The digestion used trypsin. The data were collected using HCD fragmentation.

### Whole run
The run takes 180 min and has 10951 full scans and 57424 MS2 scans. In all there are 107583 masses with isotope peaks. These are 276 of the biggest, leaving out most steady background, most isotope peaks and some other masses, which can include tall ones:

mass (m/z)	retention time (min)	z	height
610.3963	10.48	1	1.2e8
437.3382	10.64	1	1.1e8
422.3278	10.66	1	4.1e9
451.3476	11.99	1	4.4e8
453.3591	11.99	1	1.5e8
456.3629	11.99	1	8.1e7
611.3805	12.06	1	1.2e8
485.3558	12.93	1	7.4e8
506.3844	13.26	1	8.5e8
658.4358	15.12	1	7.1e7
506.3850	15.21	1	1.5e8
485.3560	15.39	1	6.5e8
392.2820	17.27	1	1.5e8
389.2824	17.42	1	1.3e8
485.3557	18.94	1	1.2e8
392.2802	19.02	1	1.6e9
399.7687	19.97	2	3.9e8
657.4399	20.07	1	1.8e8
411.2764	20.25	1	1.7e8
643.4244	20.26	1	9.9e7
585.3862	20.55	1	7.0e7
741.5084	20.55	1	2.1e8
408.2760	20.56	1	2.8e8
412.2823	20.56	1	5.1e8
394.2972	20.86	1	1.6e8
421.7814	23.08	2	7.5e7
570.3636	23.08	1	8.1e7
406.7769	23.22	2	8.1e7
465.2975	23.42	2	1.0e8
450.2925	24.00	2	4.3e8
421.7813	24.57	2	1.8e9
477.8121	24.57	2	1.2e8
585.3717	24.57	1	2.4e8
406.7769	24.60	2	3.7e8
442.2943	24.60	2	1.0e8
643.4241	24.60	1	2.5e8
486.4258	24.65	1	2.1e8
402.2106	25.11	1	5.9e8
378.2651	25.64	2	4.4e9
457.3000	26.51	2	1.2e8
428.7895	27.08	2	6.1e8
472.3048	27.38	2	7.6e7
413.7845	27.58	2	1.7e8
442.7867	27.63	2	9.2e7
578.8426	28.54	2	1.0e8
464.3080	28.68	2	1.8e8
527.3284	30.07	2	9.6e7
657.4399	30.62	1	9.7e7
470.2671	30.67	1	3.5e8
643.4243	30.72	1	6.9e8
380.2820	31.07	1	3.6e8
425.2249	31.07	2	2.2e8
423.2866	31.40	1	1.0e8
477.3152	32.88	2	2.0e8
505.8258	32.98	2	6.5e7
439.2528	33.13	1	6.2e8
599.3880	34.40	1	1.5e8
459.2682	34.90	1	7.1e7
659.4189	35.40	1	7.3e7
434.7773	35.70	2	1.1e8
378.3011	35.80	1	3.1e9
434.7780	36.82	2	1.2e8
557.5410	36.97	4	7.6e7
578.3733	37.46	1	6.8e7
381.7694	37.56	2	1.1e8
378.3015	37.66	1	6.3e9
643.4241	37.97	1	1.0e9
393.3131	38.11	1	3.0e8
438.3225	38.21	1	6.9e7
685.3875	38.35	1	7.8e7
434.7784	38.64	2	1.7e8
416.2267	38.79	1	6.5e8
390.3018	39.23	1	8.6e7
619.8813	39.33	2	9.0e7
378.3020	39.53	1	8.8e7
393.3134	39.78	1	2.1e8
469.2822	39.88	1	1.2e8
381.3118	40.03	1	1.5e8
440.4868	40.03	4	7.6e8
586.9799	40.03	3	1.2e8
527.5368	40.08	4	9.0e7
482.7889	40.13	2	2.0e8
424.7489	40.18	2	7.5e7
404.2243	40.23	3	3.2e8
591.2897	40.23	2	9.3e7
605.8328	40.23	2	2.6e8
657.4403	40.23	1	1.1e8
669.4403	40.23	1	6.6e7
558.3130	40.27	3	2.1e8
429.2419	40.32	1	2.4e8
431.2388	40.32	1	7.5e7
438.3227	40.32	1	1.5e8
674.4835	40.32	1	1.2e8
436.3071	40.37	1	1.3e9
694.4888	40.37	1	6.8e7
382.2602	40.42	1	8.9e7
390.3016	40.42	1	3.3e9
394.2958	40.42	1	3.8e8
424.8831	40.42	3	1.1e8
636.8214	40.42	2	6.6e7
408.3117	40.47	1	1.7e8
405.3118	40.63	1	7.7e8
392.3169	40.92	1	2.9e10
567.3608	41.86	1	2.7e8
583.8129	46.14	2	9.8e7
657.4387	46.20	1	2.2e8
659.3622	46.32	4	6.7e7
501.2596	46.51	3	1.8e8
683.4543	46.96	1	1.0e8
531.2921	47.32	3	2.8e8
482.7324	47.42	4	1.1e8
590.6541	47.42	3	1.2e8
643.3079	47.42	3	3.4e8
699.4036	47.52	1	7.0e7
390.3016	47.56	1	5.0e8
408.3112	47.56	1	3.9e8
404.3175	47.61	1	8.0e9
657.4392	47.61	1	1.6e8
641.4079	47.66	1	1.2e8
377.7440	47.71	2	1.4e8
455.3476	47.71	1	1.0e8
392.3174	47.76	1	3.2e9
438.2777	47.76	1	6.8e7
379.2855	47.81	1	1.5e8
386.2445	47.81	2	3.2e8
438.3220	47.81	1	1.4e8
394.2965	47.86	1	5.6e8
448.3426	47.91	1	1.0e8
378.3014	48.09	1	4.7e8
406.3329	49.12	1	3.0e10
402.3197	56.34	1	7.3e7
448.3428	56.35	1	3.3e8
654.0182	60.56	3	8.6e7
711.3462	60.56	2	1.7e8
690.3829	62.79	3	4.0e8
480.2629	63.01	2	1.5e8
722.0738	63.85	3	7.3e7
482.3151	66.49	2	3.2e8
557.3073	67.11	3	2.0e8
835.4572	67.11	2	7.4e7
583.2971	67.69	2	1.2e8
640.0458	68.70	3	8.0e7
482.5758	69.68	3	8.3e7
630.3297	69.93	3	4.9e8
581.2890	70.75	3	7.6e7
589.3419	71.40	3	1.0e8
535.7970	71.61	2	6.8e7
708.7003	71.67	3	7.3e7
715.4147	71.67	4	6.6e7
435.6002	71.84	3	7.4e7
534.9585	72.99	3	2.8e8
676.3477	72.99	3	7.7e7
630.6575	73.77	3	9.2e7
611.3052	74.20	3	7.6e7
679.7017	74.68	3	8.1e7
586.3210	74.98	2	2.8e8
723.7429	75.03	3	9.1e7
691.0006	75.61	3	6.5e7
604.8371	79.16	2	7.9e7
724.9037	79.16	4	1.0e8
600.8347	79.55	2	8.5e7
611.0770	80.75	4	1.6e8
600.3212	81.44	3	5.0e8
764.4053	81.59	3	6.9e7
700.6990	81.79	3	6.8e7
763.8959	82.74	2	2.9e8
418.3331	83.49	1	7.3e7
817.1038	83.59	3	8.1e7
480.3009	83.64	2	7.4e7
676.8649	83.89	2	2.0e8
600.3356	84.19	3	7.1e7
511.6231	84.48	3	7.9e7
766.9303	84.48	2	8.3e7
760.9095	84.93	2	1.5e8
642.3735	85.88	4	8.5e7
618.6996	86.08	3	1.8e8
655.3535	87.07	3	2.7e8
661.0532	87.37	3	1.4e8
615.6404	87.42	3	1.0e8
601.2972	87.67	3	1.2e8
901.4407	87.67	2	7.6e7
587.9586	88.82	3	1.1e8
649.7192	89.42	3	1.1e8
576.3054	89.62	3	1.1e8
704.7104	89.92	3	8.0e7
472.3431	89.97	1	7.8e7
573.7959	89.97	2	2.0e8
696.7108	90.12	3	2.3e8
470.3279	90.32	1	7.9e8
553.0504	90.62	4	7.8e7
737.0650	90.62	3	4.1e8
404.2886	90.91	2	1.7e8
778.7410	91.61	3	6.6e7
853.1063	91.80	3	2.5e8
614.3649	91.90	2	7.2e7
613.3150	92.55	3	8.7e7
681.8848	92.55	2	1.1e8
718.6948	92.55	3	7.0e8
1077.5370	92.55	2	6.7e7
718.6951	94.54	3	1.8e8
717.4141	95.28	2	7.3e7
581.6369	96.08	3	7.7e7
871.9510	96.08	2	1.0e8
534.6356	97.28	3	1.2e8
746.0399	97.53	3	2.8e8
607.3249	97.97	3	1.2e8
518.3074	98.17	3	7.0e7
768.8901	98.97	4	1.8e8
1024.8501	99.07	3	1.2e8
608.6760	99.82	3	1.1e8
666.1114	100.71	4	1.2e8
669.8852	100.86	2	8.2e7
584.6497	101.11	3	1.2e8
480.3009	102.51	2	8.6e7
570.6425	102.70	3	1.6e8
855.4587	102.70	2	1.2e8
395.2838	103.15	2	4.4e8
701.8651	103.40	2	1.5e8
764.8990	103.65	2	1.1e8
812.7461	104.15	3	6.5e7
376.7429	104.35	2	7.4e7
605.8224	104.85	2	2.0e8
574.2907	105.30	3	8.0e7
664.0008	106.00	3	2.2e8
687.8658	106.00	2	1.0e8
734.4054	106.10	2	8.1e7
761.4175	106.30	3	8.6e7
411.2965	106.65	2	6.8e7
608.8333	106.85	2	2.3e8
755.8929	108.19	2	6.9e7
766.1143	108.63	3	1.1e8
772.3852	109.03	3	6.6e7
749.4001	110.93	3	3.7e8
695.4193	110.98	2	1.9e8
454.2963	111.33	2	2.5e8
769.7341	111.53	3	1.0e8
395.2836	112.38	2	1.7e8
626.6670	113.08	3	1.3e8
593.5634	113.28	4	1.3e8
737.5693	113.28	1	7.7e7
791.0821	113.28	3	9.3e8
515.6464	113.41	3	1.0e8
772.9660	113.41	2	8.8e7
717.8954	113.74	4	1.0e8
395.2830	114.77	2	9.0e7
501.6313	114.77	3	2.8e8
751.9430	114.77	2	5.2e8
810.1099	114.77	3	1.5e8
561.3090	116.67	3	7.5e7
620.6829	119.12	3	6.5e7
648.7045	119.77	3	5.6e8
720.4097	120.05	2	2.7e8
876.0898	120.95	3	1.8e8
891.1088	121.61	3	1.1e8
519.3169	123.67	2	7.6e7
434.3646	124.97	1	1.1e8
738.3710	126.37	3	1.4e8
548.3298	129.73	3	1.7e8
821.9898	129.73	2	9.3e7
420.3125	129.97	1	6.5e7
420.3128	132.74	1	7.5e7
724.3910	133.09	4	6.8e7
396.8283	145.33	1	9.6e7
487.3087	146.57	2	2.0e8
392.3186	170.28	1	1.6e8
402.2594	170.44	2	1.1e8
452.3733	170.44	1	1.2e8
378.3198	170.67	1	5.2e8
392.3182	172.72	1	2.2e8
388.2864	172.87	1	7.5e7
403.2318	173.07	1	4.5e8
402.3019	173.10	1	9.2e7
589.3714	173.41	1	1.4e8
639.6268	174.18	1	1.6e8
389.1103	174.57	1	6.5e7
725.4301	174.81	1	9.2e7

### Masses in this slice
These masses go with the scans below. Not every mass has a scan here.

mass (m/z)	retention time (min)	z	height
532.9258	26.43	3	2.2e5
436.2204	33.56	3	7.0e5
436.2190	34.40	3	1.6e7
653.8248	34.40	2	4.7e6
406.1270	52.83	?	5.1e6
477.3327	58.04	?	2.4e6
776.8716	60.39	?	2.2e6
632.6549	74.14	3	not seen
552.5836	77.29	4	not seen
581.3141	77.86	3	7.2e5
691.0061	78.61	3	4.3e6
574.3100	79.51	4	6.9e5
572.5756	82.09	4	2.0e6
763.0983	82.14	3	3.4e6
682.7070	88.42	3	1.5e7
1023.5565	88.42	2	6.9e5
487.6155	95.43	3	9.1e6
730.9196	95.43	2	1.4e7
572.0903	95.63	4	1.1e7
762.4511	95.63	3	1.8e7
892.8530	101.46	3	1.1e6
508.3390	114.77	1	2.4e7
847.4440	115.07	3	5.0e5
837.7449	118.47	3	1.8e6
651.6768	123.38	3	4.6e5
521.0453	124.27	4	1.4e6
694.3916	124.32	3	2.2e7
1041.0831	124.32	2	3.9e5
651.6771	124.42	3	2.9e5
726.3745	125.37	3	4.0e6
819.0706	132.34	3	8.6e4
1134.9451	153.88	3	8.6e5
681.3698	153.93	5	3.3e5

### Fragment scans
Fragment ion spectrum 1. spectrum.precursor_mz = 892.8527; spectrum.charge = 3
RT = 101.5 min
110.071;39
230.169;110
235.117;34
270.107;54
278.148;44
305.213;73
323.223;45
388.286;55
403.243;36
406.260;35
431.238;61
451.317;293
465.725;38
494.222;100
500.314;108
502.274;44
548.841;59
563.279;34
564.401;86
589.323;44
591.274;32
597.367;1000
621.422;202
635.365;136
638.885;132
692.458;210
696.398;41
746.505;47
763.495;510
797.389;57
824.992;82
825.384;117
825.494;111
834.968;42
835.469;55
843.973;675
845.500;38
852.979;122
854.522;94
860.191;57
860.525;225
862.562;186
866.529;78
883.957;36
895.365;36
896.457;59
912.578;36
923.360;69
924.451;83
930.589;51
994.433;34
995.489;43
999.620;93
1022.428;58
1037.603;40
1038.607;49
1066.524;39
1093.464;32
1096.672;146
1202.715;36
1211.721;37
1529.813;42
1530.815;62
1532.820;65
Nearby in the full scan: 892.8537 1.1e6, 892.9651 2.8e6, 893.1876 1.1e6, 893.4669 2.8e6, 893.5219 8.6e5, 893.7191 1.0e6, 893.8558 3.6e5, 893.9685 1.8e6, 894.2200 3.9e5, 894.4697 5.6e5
Peptide: [TMTpro]-TTQPIQSVGK[TMTpro]PSS[Phospho]IIK[TMTpro]
ID confidence: fair
Not ruled out: [TMTpro]-TTQPIQSVGK[TMTpro]PS[Phospho]SIIK[TMTpro] (speculative)
Peak identities, assuming the first: 451.317 -> y1; 635.365 -> b3; 825.494 -> b10^2+ iso1; 564.401 -> y2; 824.992 -> b10^2+; 305.213 -> whole tag; 860.191 -> p-H3PO4^3+; 930.589 -> y6-H3PO4; 746.505 -> y4-H3PO4; 845.500 -> b5; 406.260 -> b1

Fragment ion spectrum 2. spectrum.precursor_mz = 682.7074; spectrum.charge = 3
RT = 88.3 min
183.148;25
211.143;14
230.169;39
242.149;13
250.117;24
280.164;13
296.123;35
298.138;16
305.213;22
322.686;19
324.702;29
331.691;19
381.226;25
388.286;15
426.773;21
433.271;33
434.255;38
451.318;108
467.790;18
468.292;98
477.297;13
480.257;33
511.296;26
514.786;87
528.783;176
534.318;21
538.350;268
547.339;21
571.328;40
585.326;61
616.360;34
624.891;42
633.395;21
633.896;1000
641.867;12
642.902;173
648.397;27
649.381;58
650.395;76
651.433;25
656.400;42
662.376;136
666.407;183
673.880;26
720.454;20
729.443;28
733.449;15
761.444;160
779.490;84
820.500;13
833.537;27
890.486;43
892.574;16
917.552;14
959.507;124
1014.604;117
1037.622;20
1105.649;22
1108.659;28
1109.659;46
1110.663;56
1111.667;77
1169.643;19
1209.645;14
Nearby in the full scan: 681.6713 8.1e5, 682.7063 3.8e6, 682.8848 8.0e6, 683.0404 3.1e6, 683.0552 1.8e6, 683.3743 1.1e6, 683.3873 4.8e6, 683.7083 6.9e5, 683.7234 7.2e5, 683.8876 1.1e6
Peptide: [TMTpro]-QTQVES[Phospho]PLLQSK[TMTpro]
ID confidence: firm
Not ruled out: none close
Peak identities: 538.350 -> y2; 666.407 -> y3; 761.444 -> b4; 662.376 -> b3; 959.507 -> b6-H3PO4; 451.318 -> y1; 779.490 -> y4; 649.381 -> y3-NH3; 890.486 -> b5; 433.271 -> b1; 324.702 -> y3-H2O^2+; 648.397 -> y3-H2O; 305.213 -> whole tag; 534.318 -> b2; 1169.643 -> b8-H3PO4; 892.574 -> y5; 733.449 -> a4

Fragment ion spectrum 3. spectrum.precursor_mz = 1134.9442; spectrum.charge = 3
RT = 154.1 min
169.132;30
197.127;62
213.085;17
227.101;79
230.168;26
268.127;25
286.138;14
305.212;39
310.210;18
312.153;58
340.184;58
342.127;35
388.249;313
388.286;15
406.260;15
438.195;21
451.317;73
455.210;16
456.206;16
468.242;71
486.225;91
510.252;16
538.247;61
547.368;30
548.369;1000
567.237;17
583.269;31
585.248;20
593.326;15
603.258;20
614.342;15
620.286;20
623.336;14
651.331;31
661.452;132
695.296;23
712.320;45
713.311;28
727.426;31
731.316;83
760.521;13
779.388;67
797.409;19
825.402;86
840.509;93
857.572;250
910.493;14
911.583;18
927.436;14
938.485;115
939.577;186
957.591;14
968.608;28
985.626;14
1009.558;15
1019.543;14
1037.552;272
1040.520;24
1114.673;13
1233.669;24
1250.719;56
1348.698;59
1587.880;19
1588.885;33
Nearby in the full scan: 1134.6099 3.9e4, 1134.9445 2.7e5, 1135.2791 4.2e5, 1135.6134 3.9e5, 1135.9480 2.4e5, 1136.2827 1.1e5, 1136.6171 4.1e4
Peptide: [TMTpro]-T[Phospho]PELIVPVDPELQPSTSTEQPVIPK[TMTpro]
ID confidence: firm
Not ruled out: none close
Peak identities: 548.369 -> y2; 1037.552 -> b6; 857.572 -> y5; 939.577 -> b6-H3PO4; 661.452 -> y3; 938.485 -> b5; 840.509 -> b5-H3PO4; 486.225 -> b1; 825.402 -> b4; 227.101 -> int PE; 451.317 -> y1; 468.242 -> int PELQ; 197.127 -> int VP; 538.247 -> int PVDPE; 1348.698 -> b9; 312.153 -> int PVD; 340.184 -> int PEL; 1250.719 -> b9-H3PO4; 712.320 -> b3; 305.212 -> whole tag; 342.127 -> int DPE; 1588.885 -> y12 iso1; 651.331 -> int PVDPEL; 727.426 -> b4-H3PO4; 169.132 -> int VP-CO; 968.608 -> y6-NH3; 268.127 -> int PST-H2O; 1233.669 -> b8; 603.258 -> int PSTSTE; 1587.880 -> y12; 797.409 -> a4; 310.210 -> int IVP; 213.085 -> int DP; 455.210 -> int DPEL; 456.206 -> int TEQP; 1009.558 -> a6; 614.342 -> b3-H3PO4; 985.626 -> y6; 1019.543 -> b6-H2O; 910.493 -> a5; 286.138 -> int PST; 1114.673 -> y7; 760.521 -> y4

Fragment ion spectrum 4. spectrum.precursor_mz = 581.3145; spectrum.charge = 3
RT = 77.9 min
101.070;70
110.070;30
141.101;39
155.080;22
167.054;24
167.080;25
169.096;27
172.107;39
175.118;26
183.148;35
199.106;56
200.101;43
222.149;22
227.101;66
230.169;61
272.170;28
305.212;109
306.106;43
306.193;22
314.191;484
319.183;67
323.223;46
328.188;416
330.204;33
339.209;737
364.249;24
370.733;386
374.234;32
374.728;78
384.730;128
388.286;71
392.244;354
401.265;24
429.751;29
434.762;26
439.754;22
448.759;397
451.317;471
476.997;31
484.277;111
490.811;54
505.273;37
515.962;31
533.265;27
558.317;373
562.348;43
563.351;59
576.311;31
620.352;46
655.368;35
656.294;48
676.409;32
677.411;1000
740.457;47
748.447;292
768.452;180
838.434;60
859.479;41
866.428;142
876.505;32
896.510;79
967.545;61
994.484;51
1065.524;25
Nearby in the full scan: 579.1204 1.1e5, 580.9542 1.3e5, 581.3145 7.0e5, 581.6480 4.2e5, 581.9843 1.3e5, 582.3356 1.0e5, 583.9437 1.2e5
Peptide: [TMTpro]-SPS[Phospho]PLQAPEK[TMTpro]
ID confidence: firm
Not ruled out: none close
Peak identities: 677.411 -> y3; 339.209 -> y3^2+; 451.317 -> y1; 558.317 -> b3-H3PO4; 392.244 -> b1; 748.447 -> y4; 768.452 -> b5-H3PO4; 866.428 -> b5; 305.212 -> whole tag; 896.510 -> b6-H3PO4; 374.728 -> y4^2+; 101.070 -> imm Q; 227.101 -> int PE; 967.545 -> b7-H3PO4; 838.434 -> a5; 199.106 -> int PE-CO; 994.484 -> b6; 656.294 -> b3; 200.101 -> int QA; 562.348 -> y2-H2O; 859.479 -> y5-NH3; 141.101 -> int AP-CO; 172.107 -> int QA-CO; 655.368 -> b4-H3PO4; 330.204 -> y3-H2O^2+; 876.505 -> y5; 429.751 -> y5-H2O^2+; 169.096 -> int AP; 1065.524 -> b7; 364.249 -> a1

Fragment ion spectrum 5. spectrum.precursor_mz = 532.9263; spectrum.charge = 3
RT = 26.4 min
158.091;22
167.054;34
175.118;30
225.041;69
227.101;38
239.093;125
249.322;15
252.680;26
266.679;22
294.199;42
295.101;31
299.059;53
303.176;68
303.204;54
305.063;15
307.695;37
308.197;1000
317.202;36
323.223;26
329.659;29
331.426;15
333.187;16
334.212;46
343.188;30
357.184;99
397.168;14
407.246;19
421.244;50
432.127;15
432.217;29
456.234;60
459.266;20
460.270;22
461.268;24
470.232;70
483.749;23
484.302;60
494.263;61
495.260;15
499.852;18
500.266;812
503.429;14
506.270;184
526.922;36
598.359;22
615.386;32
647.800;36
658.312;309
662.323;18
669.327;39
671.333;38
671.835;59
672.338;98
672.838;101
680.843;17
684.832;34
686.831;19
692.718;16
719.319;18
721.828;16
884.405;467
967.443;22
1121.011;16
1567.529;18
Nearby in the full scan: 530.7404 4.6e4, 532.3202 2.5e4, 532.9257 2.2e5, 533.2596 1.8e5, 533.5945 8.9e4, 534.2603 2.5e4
Peptide: [TMTpro]-RAT[Phospho]PEPEEAGR
ID confidence: firm
Not ruled out: none close
Peak identities: 308.197 -> b3-H3PO4^2+; 500.266 -> p-H3PO4^3+; 884.405 -> y8; 658.312 -> y6; 357.184 -> b3^2+; 470.232 -> b5^2+; 303.176 -> y3; 421.244 -> b5-H3PO4^2+; 227.101 -> int PE; 526.922 -> p-H2O^3+; 647.800 -> b8^2+; 615.386 -> b3-H3PO4; 175.118 -> y1; 329.659 -> y6^2+; 432.217 -> y4; 266.679 -> b2^2+; 158.091 -> y1-NH3; 967.443 -> y9-H3PO4

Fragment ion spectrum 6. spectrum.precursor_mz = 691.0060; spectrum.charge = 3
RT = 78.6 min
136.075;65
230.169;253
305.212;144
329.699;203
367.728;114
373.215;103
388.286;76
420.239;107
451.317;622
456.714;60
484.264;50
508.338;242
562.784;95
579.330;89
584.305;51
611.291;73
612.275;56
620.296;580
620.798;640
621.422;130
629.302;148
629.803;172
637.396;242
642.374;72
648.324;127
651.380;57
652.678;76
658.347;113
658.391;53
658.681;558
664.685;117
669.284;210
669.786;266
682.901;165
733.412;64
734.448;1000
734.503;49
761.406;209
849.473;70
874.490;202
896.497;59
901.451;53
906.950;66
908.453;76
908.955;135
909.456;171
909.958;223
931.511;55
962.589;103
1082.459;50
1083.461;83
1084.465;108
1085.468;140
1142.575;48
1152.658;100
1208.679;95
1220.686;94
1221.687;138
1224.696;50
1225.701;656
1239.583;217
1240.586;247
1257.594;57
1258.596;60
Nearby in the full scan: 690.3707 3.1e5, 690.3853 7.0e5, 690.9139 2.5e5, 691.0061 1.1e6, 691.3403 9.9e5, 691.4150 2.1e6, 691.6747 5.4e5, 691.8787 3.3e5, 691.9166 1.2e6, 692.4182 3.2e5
Peptide: [TMTpro]-RQS[Phospho]SSYEDPWK[TMTpro]
ID confidence: good
Not ruled out: none close
Peak identities: 734.448 -> y3; 620.798 -> b8-H3PO4^2+ iso1; 451.317 -> y1; 620.296 -> b8-H3PO4^2+; 669.786 -> b8^2+ iso1; 1240.586 -> b8-H3PO4 iso1; 637.396 -> y2; 1239.583 -> b8-H3PO4; 669.284 -> b8^2+; 329.699 -> b3-H3PO4^2+; 305.212 -> whole tag; 367.728 -> y3^2+; 658.347 -> p-H3PO4^3+; 373.215 -> b4-H3PO4^2+; 562.784 -> b7-H3PO4^2+; 849.473 -> y4; 136.075 -> imm Y; 456.714 -> b5-H2O^2+; 658.391 -> b3-H3PO4

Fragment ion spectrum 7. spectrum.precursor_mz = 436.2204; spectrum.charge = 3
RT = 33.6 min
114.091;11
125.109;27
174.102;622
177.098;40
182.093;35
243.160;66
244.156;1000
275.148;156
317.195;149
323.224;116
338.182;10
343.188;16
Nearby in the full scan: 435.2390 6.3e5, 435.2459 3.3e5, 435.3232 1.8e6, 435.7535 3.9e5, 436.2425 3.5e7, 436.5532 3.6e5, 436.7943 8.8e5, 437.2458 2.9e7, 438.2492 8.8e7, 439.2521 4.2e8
Peptide: unassigned

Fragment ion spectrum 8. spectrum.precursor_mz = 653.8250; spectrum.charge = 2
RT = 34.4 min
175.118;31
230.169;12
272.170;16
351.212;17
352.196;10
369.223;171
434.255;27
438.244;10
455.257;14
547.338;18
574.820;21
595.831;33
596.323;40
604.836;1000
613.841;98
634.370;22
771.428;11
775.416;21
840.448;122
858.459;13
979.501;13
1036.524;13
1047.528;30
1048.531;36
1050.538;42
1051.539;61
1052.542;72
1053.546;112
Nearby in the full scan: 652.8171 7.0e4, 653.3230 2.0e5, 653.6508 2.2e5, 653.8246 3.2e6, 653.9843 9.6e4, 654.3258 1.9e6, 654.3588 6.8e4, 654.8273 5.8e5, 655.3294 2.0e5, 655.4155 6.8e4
Peptide: [TMTpro]-ELSHS[Phospho]PPR
ID confidence: firm
Not ruled out: none close
Peak identities: 604.836 -> p-H3PO4^2+; 369.223 -> y3; 840.448 -> b5-H3PO4; 175.118 -> y1; 434.255 -> b1; 634.370 -> b3; 775.416 -> y7-H3PO4; 547.338 -> b2; 351.212 -> y3-H2O; 272.170 -> y2; 771.428 -> b4; 438.244 -> y4-H3PO4; 352.196 -> y3-NH3

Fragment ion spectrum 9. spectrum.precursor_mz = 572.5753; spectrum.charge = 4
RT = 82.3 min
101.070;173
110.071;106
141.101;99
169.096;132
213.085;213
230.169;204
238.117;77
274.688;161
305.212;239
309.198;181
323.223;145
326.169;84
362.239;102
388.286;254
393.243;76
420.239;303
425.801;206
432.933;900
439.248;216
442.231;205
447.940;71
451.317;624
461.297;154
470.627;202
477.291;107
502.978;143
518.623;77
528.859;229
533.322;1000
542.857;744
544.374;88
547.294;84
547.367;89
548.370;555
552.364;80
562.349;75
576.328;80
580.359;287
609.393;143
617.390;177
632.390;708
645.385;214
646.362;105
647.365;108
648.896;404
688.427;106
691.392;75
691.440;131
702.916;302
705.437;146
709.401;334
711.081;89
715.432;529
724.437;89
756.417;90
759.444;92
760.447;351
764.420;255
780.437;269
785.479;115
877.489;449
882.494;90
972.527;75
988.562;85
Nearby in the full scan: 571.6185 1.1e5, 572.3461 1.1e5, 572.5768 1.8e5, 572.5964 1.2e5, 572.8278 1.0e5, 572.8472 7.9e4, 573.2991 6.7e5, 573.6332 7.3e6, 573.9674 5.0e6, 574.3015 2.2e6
Peptide: [TMTpro]-DLVQPDK[TMTpro]PAS[Phospho]PK[TMTpro]
ID confidence: firm
Not ruled out: none close
Peak identities: 533.322 -> b2; 632.390 -> b3; 451.317 -> y1; 548.370 -> y2; 715.432 -> y8-H3PO4^2+; 760.447 -> b4; 420.239 -> b1; 702.916 -> b7^2+; 764.420 -> y8^2+; 305.212 -> whole tag; 645.385 -> int PDK[TMTpro]; 213.085 -> int PD; 442.231 -> y5^2+; 309.198 -> y3-H3PO4^2+; 617.390 -> y3-H3PO4; 101.070 -> imm Q; 274.688 -> y2^2+; 609.393 -> y6-H3PO4^2+; 169.096 -> int PA; 785.479 -> y5-H3PO4; 688.427 -> y4-H3PO4; 141.101 -> int PA-CO; 393.243 -> y5-H3PO4^2+; 972.527 -> b6

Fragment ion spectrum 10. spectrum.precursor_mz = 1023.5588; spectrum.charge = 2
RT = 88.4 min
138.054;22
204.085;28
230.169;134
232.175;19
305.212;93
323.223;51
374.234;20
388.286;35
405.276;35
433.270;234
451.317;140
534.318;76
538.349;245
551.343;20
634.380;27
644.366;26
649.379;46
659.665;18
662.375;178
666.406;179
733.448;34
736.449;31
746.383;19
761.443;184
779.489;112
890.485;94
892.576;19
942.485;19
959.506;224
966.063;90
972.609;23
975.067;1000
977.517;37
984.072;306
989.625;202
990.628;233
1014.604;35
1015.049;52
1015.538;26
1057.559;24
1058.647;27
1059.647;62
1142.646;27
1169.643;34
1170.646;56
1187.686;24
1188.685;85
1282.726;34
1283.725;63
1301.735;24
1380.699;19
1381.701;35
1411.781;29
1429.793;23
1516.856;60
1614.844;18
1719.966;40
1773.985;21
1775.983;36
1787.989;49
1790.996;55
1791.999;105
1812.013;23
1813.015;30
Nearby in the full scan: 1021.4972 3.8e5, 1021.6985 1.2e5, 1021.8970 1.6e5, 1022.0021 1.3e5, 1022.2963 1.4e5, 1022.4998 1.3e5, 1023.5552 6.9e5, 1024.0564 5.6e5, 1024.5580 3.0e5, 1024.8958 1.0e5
The same neutral mass as scan 2, at another charge and at about the same time. Recurring here: scan 2's b3, b4, b5, y1, y2, y3, y4 and y5.
Peptide: [TMTpro]-QTQVES[Phospho]PLLQSK[TMTpro]
ID confidence: firm
Not ruled out: none close
Peak identities: 538.349 -> y2; 433.270 -> b1; 990.628 -> y6 iso1; 959.506 -> b6-H3PO4; 989.625 -> y6; 761.443 -> b4; 666.406 -> y3; 662.375 -> b3; 451.317 -> y1; 779.489 -> y4; 890.485 -> b5; 305.212 -> whole tag; 534.318 -> b2; 1015.049 -> p-NH3^2+; 649.379 -> y3-NH3; 405.276 -> a1; 1169.643 -> b8-H3PO4; 733.448 -> a4; 1282.726 -> b9-H3PO4; 634.380 -> a3; 1058.647 -> y7-H3PO4; 644.366 -> b3-H2O; 1187.686 -> y8-H3PO4; 1380.699 -> b9; 892.576 -> y5

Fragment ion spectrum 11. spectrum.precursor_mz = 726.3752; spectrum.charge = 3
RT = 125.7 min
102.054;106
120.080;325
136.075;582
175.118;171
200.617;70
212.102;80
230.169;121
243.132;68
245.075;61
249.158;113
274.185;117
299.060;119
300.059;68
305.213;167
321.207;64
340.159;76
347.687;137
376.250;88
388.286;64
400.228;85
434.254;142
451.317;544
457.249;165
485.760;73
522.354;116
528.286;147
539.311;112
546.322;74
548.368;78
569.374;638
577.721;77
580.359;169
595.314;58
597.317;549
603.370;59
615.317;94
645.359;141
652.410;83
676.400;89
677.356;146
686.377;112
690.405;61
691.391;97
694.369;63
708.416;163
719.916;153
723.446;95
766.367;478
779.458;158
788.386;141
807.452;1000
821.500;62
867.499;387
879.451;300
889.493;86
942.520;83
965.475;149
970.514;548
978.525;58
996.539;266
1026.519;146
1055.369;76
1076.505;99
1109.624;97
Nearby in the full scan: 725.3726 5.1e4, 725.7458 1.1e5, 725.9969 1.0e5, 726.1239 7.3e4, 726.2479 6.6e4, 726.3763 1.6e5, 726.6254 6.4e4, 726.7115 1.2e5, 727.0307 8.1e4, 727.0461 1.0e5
Peptide: [TMTpro]-EYPLYIEGSAT[Phospho]PVVVR
ID confidence: good
Not ruled out: none close
Peak identities: 807.452 -> b4; 569.374 -> y5; 136.075 -> imm Y; 597.317 -> b2; 970.514 -> b5; 867.499 -> y9-H3PO4; 996.539 -> y10-H3PO4; 175.118 -> y1; 305.213 -> whole tag; 779.458 -> a4; 965.475 -> y9; 434.254 -> b1; 274.185 -> y2; 102.054 -> imm E; 1076.505 -> y10-H2O; 1109.624 -> y11-H3PO4; 723.446 -> y7-H3PO4; 652.410 -> y6-H3PO4; 942.520 -> a5; 243.132 -> int IE; 694.369 -> b3

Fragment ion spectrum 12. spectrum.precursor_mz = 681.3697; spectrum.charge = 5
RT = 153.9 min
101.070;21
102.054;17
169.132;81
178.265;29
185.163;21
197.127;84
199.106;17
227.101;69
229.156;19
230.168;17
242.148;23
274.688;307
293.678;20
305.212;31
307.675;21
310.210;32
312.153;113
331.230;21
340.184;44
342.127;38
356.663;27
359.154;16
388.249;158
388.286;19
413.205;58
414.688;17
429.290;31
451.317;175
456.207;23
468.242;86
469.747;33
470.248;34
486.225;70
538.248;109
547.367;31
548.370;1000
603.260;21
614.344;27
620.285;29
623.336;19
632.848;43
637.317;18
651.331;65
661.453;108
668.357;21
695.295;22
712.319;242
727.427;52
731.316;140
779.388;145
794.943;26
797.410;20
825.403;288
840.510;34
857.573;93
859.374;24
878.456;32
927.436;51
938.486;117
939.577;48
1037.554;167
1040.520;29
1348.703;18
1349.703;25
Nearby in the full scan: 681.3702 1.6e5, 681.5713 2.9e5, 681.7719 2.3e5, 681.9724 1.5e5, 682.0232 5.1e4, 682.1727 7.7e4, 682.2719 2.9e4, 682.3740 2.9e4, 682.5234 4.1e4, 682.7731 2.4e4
Same neutral mass as scan 3, at another charge and at about the same time. The peaks in common include that scan's b4, b5, b6, b9, y1, y2, y3 and y5.
Peptide: [TMTpro]-T[Phospho]PELIVPVDPELQPSTSTEQPVIPK[TMTpro]
ID confidence: good
Not ruled out: none close
Peak identities: 548.370 -> y2; 274.688 -> y2^2+; 825.403 -> b4; 712.319 -> b3; 451.317 -> y1; 1037.554 -> b6; 938.486 -> b5; 312.153 -> int PVD; 538.248 -> int PVDPE; 661.453 -> y3; 857.573 -> y5; 468.242 -> int PELQ; 197.127 -> int VP; 169.132 -> int VP-CO; 486.225 -> b1; 227.101 -> int PE; 651.331 -> int PVDPEL; 727.427 -> b4-H3PO4; 939.577 -> b6-H3PO4; 340.184 -> int PEL; 342.127 -> int DPE; 840.510 -> b5-H3PO4; 310.210 -> int IVP; 305.212 -> whole tag; 429.290 -> y5^2+; 614.344 -> b3-H3PO4; 1349.703 -> b9 iso1; 456.207 -> int TEQP; 242.148 -> int LQ; 331.230 -> y3^2+; 603.260 -> int PSTSTE; 101.070 -> imm Q; 797.410 -> a4; 1348.703 -> b9; 199.106 -> int PE-CO; 102.054 -> imm E; 359.154 -> int TEQ

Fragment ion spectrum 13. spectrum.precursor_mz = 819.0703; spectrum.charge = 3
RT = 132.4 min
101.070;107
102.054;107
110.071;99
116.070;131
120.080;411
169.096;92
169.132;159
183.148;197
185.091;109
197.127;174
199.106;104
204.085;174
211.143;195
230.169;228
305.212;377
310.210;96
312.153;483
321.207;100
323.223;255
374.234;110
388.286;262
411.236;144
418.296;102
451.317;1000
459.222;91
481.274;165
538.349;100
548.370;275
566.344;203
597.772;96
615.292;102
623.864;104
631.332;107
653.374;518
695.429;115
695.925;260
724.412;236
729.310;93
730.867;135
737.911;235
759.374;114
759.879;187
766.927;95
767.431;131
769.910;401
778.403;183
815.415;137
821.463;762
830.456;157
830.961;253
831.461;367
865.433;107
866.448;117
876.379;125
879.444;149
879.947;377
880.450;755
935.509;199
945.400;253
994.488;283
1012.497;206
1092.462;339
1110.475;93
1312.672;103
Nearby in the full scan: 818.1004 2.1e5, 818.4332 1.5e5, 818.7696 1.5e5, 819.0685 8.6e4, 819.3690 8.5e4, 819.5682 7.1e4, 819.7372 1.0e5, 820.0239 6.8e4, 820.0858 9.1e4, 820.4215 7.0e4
Peptide: [TMTpro]-S[Phospho]QEFSFPVDVNPASDK[TMTpro]
ID confidence: good
Not ruled out: none close
Peak identities: 451.317 -> y1; 821.463 -> y5; 653.374 -> y3; 312.153 -> int PVD; 120.080 -> imm F; 305.212 -> whole tag; 1092.462 -> b6-H2O; 945.400 -> b5-H2O; 724.412 -> y4; 1012.497 -> b6-H3PO4; 566.344 -> y2; 935.509 -> y6; 778.403 -> b4-H3PO4; 411.236 -> y5^2+; 876.379 -> b4; 631.332 -> b3-H3PO4; 865.433 -> b5-H3PO4; 102.054 -> imm E; 101.070 -> imm Q; 1110.475 -> b6; 729.310 -> b3; 459.222 -> int FPVD

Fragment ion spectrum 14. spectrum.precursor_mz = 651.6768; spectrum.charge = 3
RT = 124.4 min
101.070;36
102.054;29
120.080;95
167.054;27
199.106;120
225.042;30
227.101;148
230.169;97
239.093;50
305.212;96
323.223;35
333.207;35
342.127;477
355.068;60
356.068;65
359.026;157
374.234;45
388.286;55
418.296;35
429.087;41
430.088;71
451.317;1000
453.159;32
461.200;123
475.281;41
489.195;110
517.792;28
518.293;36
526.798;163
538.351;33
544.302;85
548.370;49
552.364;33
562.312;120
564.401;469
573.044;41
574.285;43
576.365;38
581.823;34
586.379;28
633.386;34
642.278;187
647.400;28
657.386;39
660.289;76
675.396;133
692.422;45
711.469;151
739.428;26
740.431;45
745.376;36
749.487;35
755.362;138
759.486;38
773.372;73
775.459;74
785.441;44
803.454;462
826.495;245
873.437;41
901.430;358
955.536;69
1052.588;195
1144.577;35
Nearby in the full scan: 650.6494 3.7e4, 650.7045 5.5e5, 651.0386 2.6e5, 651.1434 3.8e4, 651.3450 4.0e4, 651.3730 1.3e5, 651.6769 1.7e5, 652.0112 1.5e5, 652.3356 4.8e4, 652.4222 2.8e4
Peptide: [TMTpro]-S[Phospho]TSLQPEDFIK[TMTpro]
ID confidence: good
Not ruled out: [TMTpro]-ST[Phospho]SLQPEDFIK[TMTpro] (speculative)
Peak identities, assuming the first: 451.317 -> y1; 342.127 -> int PED; 564.401 -> y2; 803.454 -> b5-H3PO4; 901.430 -> b5; 826.495 -> y4; 1052.588 -> y6; 642.278 -> b3-H2O; 526.798 -> y6^2+; 711.469 -> y3; 227.101 -> int PE; 755.362 -> b4-H2O; 675.396 -> b4-H3PO4; 199.106 -> int PE-CO; 562.312 -> b3-H3PO4; 489.195 -> int PEDF; 305.212 -> whole tag; 120.080 -> imm F; 660.289 -> b3; 773.372 -> b4; 955.536 -> y5; 475.281 -> b2-H3PO4; 873.437 -> a5; 745.376 -> a4; 518.293 -> y6-H2O^2+ iso1; 101.070 -> imm Q; 1144.577 -> b8-H3PO4; 581.823 -> y7-H2O^2+; 102.054 -> imm E; 517.792 -> y6-H2O^2+

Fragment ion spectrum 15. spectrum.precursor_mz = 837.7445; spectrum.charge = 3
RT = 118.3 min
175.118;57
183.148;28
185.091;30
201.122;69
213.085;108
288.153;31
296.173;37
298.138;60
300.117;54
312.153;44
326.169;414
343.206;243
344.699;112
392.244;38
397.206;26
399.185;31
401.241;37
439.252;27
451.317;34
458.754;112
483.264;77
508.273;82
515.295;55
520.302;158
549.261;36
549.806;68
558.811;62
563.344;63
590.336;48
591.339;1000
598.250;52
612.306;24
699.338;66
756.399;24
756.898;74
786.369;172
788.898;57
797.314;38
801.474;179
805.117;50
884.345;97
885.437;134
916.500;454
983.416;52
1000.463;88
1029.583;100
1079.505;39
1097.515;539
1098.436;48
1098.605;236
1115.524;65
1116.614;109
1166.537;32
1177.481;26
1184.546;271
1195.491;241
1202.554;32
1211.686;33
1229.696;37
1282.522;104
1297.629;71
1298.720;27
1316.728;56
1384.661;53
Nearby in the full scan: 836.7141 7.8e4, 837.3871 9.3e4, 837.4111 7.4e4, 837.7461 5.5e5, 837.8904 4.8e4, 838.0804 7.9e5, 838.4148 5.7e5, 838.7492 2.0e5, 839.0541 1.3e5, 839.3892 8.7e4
Peptide: [TMTpro]-SQAPLDLSLSPDVSSEAS[Phospho]PAR
ID confidence: good
Not ruled out: none close
Peak identities: 591.339 -> b3; 1097.515 -> y11-H3PO4; 916.500 -> b6; 326.169 -> int PLD; 1184.546 -> y12-H3PO4; 343.206 -> y3; 1195.491 -> y11; 1098.605 -> b8-H2O; 801.474 -> b5; 786.369 -> y8-H3PO4; 520.302 -> b2; 885.437 -> y9-H3PO4; 1116.614 -> b8; 213.085 -> int PD; 1282.522 -> y12; 1029.583 -> b7; 884.345 -> y8; 1000.463 -> y10-H3PO4; 483.264 -> y5-H3PO4; 1297.629 -> y13-H3PO4; 201.122 -> int LS; 699.338 -> y7-H3PO4; 563.344 -> a3; 175.118 -> y1; 1316.728 -> b10; 300.117 -> int SPD; 1384.661 -> y14-H3PO4; 983.416 -> y9; 598.250 -> y11^2+; 1098.436 -> y10; 312.153 -> int PDV; 797.314 -> y7; 392.244 -> b1; 1229.696 -> b9; 549.261 -> y11-H3PO4^2+; 1211.686 -> b9-H2O; 399.185 -> int SPDV; 288.153 -> int SLS; 185.091 -> int SP; 439.252 -> int PLDL; 1298.720 -> b10-H2O; 397.206 -> int APLD; 1177.481 -> y11-H2O; 612.306 -> y6-H3PO4

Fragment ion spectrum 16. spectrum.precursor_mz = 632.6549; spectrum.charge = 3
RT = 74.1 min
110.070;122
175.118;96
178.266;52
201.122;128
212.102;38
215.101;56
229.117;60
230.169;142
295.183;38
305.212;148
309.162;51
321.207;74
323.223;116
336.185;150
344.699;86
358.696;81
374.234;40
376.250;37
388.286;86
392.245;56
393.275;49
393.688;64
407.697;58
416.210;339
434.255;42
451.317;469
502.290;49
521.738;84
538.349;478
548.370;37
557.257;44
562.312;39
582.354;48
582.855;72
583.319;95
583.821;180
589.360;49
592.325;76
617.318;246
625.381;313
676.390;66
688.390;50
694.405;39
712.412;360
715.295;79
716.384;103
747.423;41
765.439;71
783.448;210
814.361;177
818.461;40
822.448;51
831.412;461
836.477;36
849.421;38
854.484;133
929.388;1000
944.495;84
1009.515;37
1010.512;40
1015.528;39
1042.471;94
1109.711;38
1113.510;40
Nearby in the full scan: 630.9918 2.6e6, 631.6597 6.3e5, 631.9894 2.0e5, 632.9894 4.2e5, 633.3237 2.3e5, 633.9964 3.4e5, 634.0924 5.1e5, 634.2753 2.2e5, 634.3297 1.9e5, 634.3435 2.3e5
Peptide: [TMTpro]-ES[Phospho]NVDIAASSSK[TMTpro]
ID confidence: firm
Not ruled out: none close
Peak identities: 929.388 -> b5; 538.349 -> y2; 451.317 -> y1; 831.412 -> b5-H3PO4; 712.412 -> y4; 625.381 -> y3; 617.318 -> b3-H3PO4; 783.448 -> y5; 814.361 -> b4; 305.212 -> whole tag; 854.484 -> y6; 201.122 -> int DI-CO; 716.384 -> b4-H3PO4; 1042.471 -> b6; 944.495 -> b6-H3PO4; 715.295 -> b3; 765.439 -> y5-H2O; 229.117 -> int DI; 215.101 -> int VD; 434.255 -> b1; 1113.510 -> b7; 1015.528 -> b7-H3PO4; 694.405 -> y4-H2O; 836.477 -> y6-H2O

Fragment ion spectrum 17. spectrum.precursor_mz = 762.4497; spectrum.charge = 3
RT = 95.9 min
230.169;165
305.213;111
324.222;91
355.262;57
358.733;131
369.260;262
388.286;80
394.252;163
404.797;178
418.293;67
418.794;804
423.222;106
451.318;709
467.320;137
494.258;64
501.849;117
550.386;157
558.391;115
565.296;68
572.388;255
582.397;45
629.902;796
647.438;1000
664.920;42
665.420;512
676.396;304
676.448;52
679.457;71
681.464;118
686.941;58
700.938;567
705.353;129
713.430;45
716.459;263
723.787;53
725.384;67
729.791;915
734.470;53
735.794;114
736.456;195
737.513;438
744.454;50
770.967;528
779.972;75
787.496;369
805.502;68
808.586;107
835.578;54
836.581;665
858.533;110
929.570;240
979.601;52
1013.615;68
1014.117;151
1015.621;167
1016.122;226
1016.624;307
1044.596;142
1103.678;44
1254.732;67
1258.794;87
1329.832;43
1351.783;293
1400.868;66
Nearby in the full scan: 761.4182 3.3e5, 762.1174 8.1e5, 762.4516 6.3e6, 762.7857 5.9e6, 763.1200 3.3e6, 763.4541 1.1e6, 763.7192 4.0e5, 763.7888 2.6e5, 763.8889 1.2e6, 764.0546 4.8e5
Peptide: [TMTpro]-K[TMTpro]VPPIDAAAS[Phospho]PVK[TMTpro]
ID confidence: firm
Not ruled out: none close
Peak identities: 647.438 -> y3; 729.791 -> p-H3PO4^3+; 418.794 -> b2^2+; 629.902 -> b6^2+; 451.318 -> y1; 836.581 -> b2; 700.938 -> b8^2+; 770.967 -> b10-H3PO4^2+; 665.420 -> b7^2+; 737.513 -> b1; 787.496 -> y5-H3PO4; 676.396 -> y11-H3PO4^2+; 1351.783 -> y11-H3PO4; 716.459 -> y4-H3PO4; 369.260 -> b1^2+; 572.388 -> b5^2+; 929.570 -> y7-H3PO4; 736.456 -> b9^2+; 394.252 -> y5-H3PO4^2+; 550.386 -> y2; 1044.596 -> y8-H3PO4; 467.320 -> b3^2+; 358.733 -> y4-H3PO4^2+; 305.213 -> whole tag; 858.533 -> y6-H3PO4; 808.586 -> a2; 423.222 -> int PPID; 324.222 -> y3^2+; 1258.794 -> b6; 565.296 -> int PPIDAA; 1254.732 -> y10-H3PO4; 725.384 -> y11^2+; 1400.868 -> b8; 494.258 -> int PPIDA; 1329.832 -> b7

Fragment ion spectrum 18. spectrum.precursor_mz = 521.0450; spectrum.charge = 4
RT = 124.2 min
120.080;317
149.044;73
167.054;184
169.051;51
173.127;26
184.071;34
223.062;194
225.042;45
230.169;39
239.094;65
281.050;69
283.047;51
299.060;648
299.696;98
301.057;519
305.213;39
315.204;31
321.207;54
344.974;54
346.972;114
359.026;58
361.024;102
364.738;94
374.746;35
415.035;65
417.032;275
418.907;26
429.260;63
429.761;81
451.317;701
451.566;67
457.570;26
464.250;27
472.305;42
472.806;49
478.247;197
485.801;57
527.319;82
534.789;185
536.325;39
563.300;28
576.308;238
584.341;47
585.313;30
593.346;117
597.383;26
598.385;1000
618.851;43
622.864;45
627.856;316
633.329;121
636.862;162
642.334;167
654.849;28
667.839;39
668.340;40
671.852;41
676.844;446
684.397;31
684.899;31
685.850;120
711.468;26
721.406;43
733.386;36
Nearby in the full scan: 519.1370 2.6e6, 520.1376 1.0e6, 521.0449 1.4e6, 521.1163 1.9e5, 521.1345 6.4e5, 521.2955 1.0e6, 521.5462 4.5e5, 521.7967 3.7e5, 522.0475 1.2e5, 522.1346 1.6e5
Peptide: [TMTpro]-RVS[Phospho]VELTNSLFK[TMTpro]
ID confidence: good
Not ruled out: none close
Peak identities: 598.385 -> y2; 451.317 -> y1; 676.844 -> b9-H2O^2+; 120.080 -> imm F; 576.308 -> b7-H2O^2+; 478.247 -> b5^2+; 534.789 -> b6^2+; 642.334 -> b8^2+; 636.862 -> b9-H3PO4^2+; 633.329 -> b8-H2O^2+; 685.850 -> b9^2+; 593.346 -> b8-H3PO4^2+; 299.696 -> y2^2+; 364.738 -> b4-H3PO4^2+; 429.260 -> b5-H3PO4^2+; 485.801 -> b6-H3PO4^2+; 305.213 -> whole tag; 536.325 -> b7-H3PO4^2+; 733.386 -> b10-H2O^2+; 315.204 -> b3-H3PO4^2+; 585.313 -> b7^2+; 711.468 -> y3

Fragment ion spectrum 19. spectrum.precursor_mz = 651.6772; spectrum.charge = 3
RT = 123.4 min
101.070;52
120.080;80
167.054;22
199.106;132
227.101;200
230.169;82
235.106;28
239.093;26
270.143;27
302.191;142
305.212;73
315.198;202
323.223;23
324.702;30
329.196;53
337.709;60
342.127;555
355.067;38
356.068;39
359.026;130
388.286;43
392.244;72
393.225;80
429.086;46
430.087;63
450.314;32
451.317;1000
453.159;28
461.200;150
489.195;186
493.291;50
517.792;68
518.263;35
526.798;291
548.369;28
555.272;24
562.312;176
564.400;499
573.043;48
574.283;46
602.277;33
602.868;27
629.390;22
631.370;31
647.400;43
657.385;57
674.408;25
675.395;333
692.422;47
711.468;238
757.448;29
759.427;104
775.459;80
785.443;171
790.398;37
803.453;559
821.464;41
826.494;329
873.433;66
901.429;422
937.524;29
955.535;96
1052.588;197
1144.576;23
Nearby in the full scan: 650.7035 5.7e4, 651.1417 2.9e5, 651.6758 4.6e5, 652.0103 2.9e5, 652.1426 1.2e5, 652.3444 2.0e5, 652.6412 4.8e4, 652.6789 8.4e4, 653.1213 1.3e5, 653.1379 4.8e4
Same precursor as scan 14. A modification may sit on another residue here, which would move the fragments between the two sites. The peaks in common include that scan's b5, y1, y2, y3, y4, y5, y6 and y6^2+.
Peptide: [TMTpro]-STS[Phospho]LQPEDFIK[TMTpro]
ID confidence: firm
Not ruled out: none close
Peak identities: 451.317 -> y1; 803.453 -> b5-H3PO4; 342.127 -> int PED; 564.400 -> y2; 901.429 -> b5; 675.395 -> b4-H3PO4; 826.494 -> y4; 526.798 -> y6^2+; 711.468 -> y3; 227.101 -> int PE; 1052.588 -> y6; 489.195 -> int PEDF; 562.312 -> b3-H3PO4; 199.106 -> int PE-CO; 955.535 -> y5; 120.080 -> imm F; 305.212 -> whole tag; 392.244 -> b1; 517.792 -> y6-H2O^2+; 873.433 -> a5; 101.070 -> imm Q; 493.291 -> b2; 602.277 -> int PEDFI; 937.524 -> y5-H2O; 1144.576 -> b8-H3PO4

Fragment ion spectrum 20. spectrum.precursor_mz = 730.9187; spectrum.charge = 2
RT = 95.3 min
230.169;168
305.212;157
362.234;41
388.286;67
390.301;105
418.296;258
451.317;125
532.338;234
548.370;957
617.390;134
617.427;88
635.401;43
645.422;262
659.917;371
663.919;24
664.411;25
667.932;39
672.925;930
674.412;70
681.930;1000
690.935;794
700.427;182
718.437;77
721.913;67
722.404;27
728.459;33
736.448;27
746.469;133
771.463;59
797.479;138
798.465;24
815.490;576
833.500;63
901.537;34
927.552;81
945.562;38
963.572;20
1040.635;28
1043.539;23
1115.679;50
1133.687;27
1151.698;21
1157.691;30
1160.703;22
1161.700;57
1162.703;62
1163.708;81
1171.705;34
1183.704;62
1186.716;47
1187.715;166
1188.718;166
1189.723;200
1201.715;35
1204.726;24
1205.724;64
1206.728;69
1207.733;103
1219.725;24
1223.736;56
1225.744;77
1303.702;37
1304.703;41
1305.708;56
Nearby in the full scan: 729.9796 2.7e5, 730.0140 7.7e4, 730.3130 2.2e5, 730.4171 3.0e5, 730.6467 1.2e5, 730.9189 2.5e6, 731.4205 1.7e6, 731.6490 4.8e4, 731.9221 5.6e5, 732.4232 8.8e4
Peptide: [TMTpro]-LNLTS[Phospho]PK[TMTpro]
ID confidence: firm
Not ruled out: none close
Peak identities: 681.930 -> p-H3PO4^2+; 548.370 -> y2; 815.490 -> b5-H3PO4; 645.422 -> b3; 418.296 -> b1; 532.338 -> b2; 305.212 -> whole tag; 617.390 -> y3-H3PO4; 746.469 -> b4; 451.317 -> y1; 390.301 -> a1; 617.427 -> a3; 718.437 -> y4-H3PO4; 721.913 -> p-H2O^2+; 945.562 -> y6-H3PO4; 728.459 -> b4-H2O; 722.404 -> p-NH3^2+; 1043.539 -> y6

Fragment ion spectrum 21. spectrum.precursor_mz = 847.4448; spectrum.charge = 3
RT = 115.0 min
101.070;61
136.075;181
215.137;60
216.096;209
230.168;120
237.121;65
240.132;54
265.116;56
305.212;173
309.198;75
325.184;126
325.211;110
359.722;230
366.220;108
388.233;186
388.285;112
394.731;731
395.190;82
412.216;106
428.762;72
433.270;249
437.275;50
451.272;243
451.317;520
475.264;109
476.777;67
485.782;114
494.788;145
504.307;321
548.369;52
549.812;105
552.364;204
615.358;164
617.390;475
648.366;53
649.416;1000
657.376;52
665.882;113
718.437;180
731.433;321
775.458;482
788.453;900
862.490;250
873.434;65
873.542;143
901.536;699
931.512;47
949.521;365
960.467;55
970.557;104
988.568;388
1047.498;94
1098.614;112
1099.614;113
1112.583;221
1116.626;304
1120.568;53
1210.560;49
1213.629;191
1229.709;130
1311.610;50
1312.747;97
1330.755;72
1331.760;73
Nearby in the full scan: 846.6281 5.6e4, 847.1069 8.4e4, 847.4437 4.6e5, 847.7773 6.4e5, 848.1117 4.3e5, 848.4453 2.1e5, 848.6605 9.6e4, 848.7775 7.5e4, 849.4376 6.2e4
Peptide: [TMTpro]-QALNGLSQLTYSSGS[Phospho]PTK[TMTpro]
ID confidence: firm
Not ruled out: none close
Peak identities: 649.416 -> y3; 788.453 -> b5; 901.536 -> b6; 451.317 -> y1; 775.458 -> y5-H3PO4; 617.390 -> b3; 988.568 -> b7; 949.521 -> y7-H3PO4; 731.433 -> b4; 504.307 -> b2; 1116.626 -> b8; 862.490 -> y6-H3PO4; 433.270 -> b1; 359.722 -> y4-H3PO4^2+; 1112.583 -> y8-H3PO4; 216.096 -> int SQ; 552.364 -> y2; 1213.629 -> y9-H3PO4; 388.233 -> y5-H3PO4^2+; 136.075 -> imm Y; 718.437 -> y4-H3PO4; 305.212 -> whole tag; 873.542 -> a6; 1229.709 -> b9; 1099.614 -> b8-H2O iso1; 1098.614 -> b8-H2O; 325.211 -> y3^2+; 475.264 -> y7-H3PO4^2+; 970.557 -> b7-H2O; 1312.747 -> b10-H2O; 1047.498 -> y7; 1331.760 -> b10 iso1; 1330.755 -> b10; 873.434 -> y5; 237.121 -> int TY-CO; 101.070 -> imm Q; 215.137 -> int LT; 265.116 -> int TY; 960.467 -> y6; 1311.610 -> y9; 1210.560 -> y8

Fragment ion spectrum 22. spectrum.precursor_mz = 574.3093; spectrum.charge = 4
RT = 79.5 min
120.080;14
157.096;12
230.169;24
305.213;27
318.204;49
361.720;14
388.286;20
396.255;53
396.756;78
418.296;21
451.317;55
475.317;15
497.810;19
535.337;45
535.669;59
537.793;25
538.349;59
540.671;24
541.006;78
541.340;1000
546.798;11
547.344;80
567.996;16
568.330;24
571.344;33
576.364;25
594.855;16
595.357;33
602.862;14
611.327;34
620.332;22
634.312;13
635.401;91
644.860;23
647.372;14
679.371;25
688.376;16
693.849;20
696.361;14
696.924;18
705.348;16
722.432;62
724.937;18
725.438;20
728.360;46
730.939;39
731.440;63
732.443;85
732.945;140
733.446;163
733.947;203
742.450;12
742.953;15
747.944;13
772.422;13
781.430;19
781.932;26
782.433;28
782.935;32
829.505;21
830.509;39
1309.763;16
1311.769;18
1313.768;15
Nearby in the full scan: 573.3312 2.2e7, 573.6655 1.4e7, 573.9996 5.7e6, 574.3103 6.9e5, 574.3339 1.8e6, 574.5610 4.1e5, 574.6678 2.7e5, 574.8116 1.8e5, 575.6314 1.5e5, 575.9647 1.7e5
Peptide: [TMTpro]-K[TMTpro]STS[Phospho]FM[Oxidation]SVSPSK[TMTpro]
ID confidence: tentative
Not ruled out: [TMTpro]-K[TMTpro]S[Phospho]TSFM[Oxidation]SVSPSK[TMTpro] (speculative); [TMTpro]-K[TMTpro]ST[Phospho]SFM[Oxidation]SVSPSK[TMTpro] (speculative)
Peak identities, assuming the first: 635.401 -> y3; 722.432 -> y4; 538.349 -> y2; 451.317 -> y1; 318.204 -> y3^2+; 728.360 -> b7-H2O^2+; 611.327 -> b5-H2O^2+; 571.344 -> b5-H3PO4^2+; 782.935 -> b9-H3PO4^2+ iso3; 782.433 -> b9-H3PO4^2+ iso2; 305.213 -> whole tag; 781.932 -> b9-H3PO4^2+ iso1; 537.793 -> b4-H2O^2+; 644.860 -> b6-H3PO4^2+; 620.332 -> b5^2+; 693.849 -> b6^2+; 497.810 -> b4-H3PO4^2+; 781.430 -> b9-H3PO4^2+; 688.376 -> b7-H3PO4^2+; 120.080 -> imm F; 361.720 -> y4^2+; 546.798 -> b4^2+

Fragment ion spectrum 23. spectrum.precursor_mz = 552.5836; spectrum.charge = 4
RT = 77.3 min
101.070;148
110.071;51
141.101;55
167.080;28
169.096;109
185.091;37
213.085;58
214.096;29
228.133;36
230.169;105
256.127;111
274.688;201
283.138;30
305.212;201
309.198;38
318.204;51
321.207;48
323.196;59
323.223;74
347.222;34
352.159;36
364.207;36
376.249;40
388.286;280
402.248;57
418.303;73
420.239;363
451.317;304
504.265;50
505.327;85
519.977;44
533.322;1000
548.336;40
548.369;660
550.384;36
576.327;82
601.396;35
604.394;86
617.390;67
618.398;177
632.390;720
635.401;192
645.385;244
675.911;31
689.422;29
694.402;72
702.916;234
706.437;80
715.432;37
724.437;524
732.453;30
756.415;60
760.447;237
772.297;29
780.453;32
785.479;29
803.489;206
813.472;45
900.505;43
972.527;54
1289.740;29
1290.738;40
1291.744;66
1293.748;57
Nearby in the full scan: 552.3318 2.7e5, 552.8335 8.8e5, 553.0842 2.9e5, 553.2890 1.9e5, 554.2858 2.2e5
Against scan 9, the neutral mass is about 79.97 Da lighter. Recurring here: that scan's b2, b3, b4, b6, b7^2+, y1, y2 and y2^2+. Shifted by that mass, divided by the ion's charge: that scan's y5^2+ to 402.248, y8^2+ to 724.437.
Peptide: [TMTpro]-DLVQPDK[TMTpro]PASPK[TMTpro]
ID confidence: firm
Not ruled out: none close
Peak identities: 533.322 -> b2; 632.390 -> b3; 548.369 -> y2; 724.437 -> y8^2+; 420.239 -> b1; 451.317 -> y1; 645.385 -> int PDK[TMTpro]; 760.447 -> b4; 702.916 -> b7^2+; 803.489 -> y5; 274.688 -> y2^2+; 305.212 -> whole tag; 635.401 -> y3; 618.398 -> y6^2+; 101.070 -> imm Q; 256.127 -> int PAS; 169.096 -> int PA; 604.394 -> a3; 505.327 -> a2; 706.437 -> y4; 694.402 -> b7-NH3^2+; 617.390 -> y3-H2O; 213.085 -> int PD; 402.248 -> y5^2+; 141.101 -> int PA-CO; 972.527 -> b6; 318.204 -> y3^2+; 813.472 -> int PDK[TMTpro]PA; 900.505 -> int PDK[TMTpro]PAS; 548.336 -> int DK[TMTpro]; 309.198 -> y3-H2O^2+; 185.091 -> int SP; 715.432 -> y8-H2O^2+; 228.133 -> int VQ; 601.396 -> int K[TMTpro]PA; 675.911 -> y7^2+; 732.453 -> a4; 785.479 -> y5-H2O; 167.080 -> int SP-H2O

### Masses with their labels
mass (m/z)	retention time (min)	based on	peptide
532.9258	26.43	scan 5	[TMTpro]-RAT[Phospho]PEPEEAGR
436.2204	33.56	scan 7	unassigned
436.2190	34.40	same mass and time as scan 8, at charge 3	[TMTpro]-ELSHS[Phospho]PPR
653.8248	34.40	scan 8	[TMTpro]-ELSHS[Phospho]PPR
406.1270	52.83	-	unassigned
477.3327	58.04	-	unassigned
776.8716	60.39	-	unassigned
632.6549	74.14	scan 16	[TMTpro]-ES[Phospho]NVDIAASSSK[TMTpro]
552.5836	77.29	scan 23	[TMTpro]-DLVQPDK[TMTpro]PASPK[TMTpro]
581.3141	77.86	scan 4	[TMTpro]-SPS[Phospho]PLQAPEK[TMTpro]
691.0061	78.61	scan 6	[TMTpro]-RQS[Phospho]SSYEDPWK[TMTpro]
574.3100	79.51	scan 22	[TMTpro]-K[TMTpro]STS[Phospho]FM[Oxidation]SVSPSK[TMTpro] (site uncertain)
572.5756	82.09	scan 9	[TMTpro]-DLVQPDK[TMTpro]PAS[Phospho]PK[TMTpro]
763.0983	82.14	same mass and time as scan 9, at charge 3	[TMTpro]-DLVQPDK[TMTpro]PAS[Phospho]PK[TMTpro]
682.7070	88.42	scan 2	[TMTpro]-QTQVES[Phospho]PLLQSK[TMTpro]
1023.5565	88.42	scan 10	[TMTpro]-QTQVES[Phospho]PLLQSK[TMTpro]
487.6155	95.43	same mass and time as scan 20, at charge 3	[TMTpro]-LNLTS[Phospho]PK[TMTpro]
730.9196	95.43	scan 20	[TMTpro]-LNLTS[Phospho]PK[TMTpro]
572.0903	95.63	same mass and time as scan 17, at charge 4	[TMTpro]-K[TMTpro]VPPIDAAAS[Phospho]PVK[TMTpro]
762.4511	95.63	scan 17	[TMTpro]-K[TMTpro]VPPIDAAAS[Phospho]PVK[TMTpro]
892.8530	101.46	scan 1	[TMTpro]-TTQPIQSVGK[TMTpro]PSS[Phospho]IIK[TMTpro] (uncertain)
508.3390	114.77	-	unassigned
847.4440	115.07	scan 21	[TMTpro]-QALNGLSQLTYSSGS[Phospho]PTK[TMTpro]
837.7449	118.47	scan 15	[TMTpro]-SQAPLDLSLSPDVSSEAS[Phospho]PAR
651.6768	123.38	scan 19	[TMTpro]-STS[Phospho]LQPEDFIK[TMTpro]
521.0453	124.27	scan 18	[TMTpro]-RVS[Phospho]VELTNSLFK[TMTpro]
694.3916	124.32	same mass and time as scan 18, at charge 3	[TMTpro]-RVS[Phospho]VELTNSLFK[TMTpro]
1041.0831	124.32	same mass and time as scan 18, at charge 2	[TMTpro]-RVS[Phospho]VELTNSLFK[TMTpro]
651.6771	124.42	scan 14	[TMTpro]-S[Phospho]TSLQPEDFIK[TMTpro] (site uncertain)
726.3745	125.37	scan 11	[TMTpro]-EYPLYIEGSAT[Phospho]PVVVR
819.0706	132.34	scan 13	[TMTpro]-S[Phospho]QEFSFPVDVNPASDK[TMTpro]
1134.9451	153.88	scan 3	[TMTpro]-T[Phospho]PELIVPVDPELQPSTSTEQPVIPK[TMTpro]
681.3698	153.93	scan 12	[TMTpro]-T[Phospho]PELIVPVDPELQPSTSTEQPVIPK[TMTpro]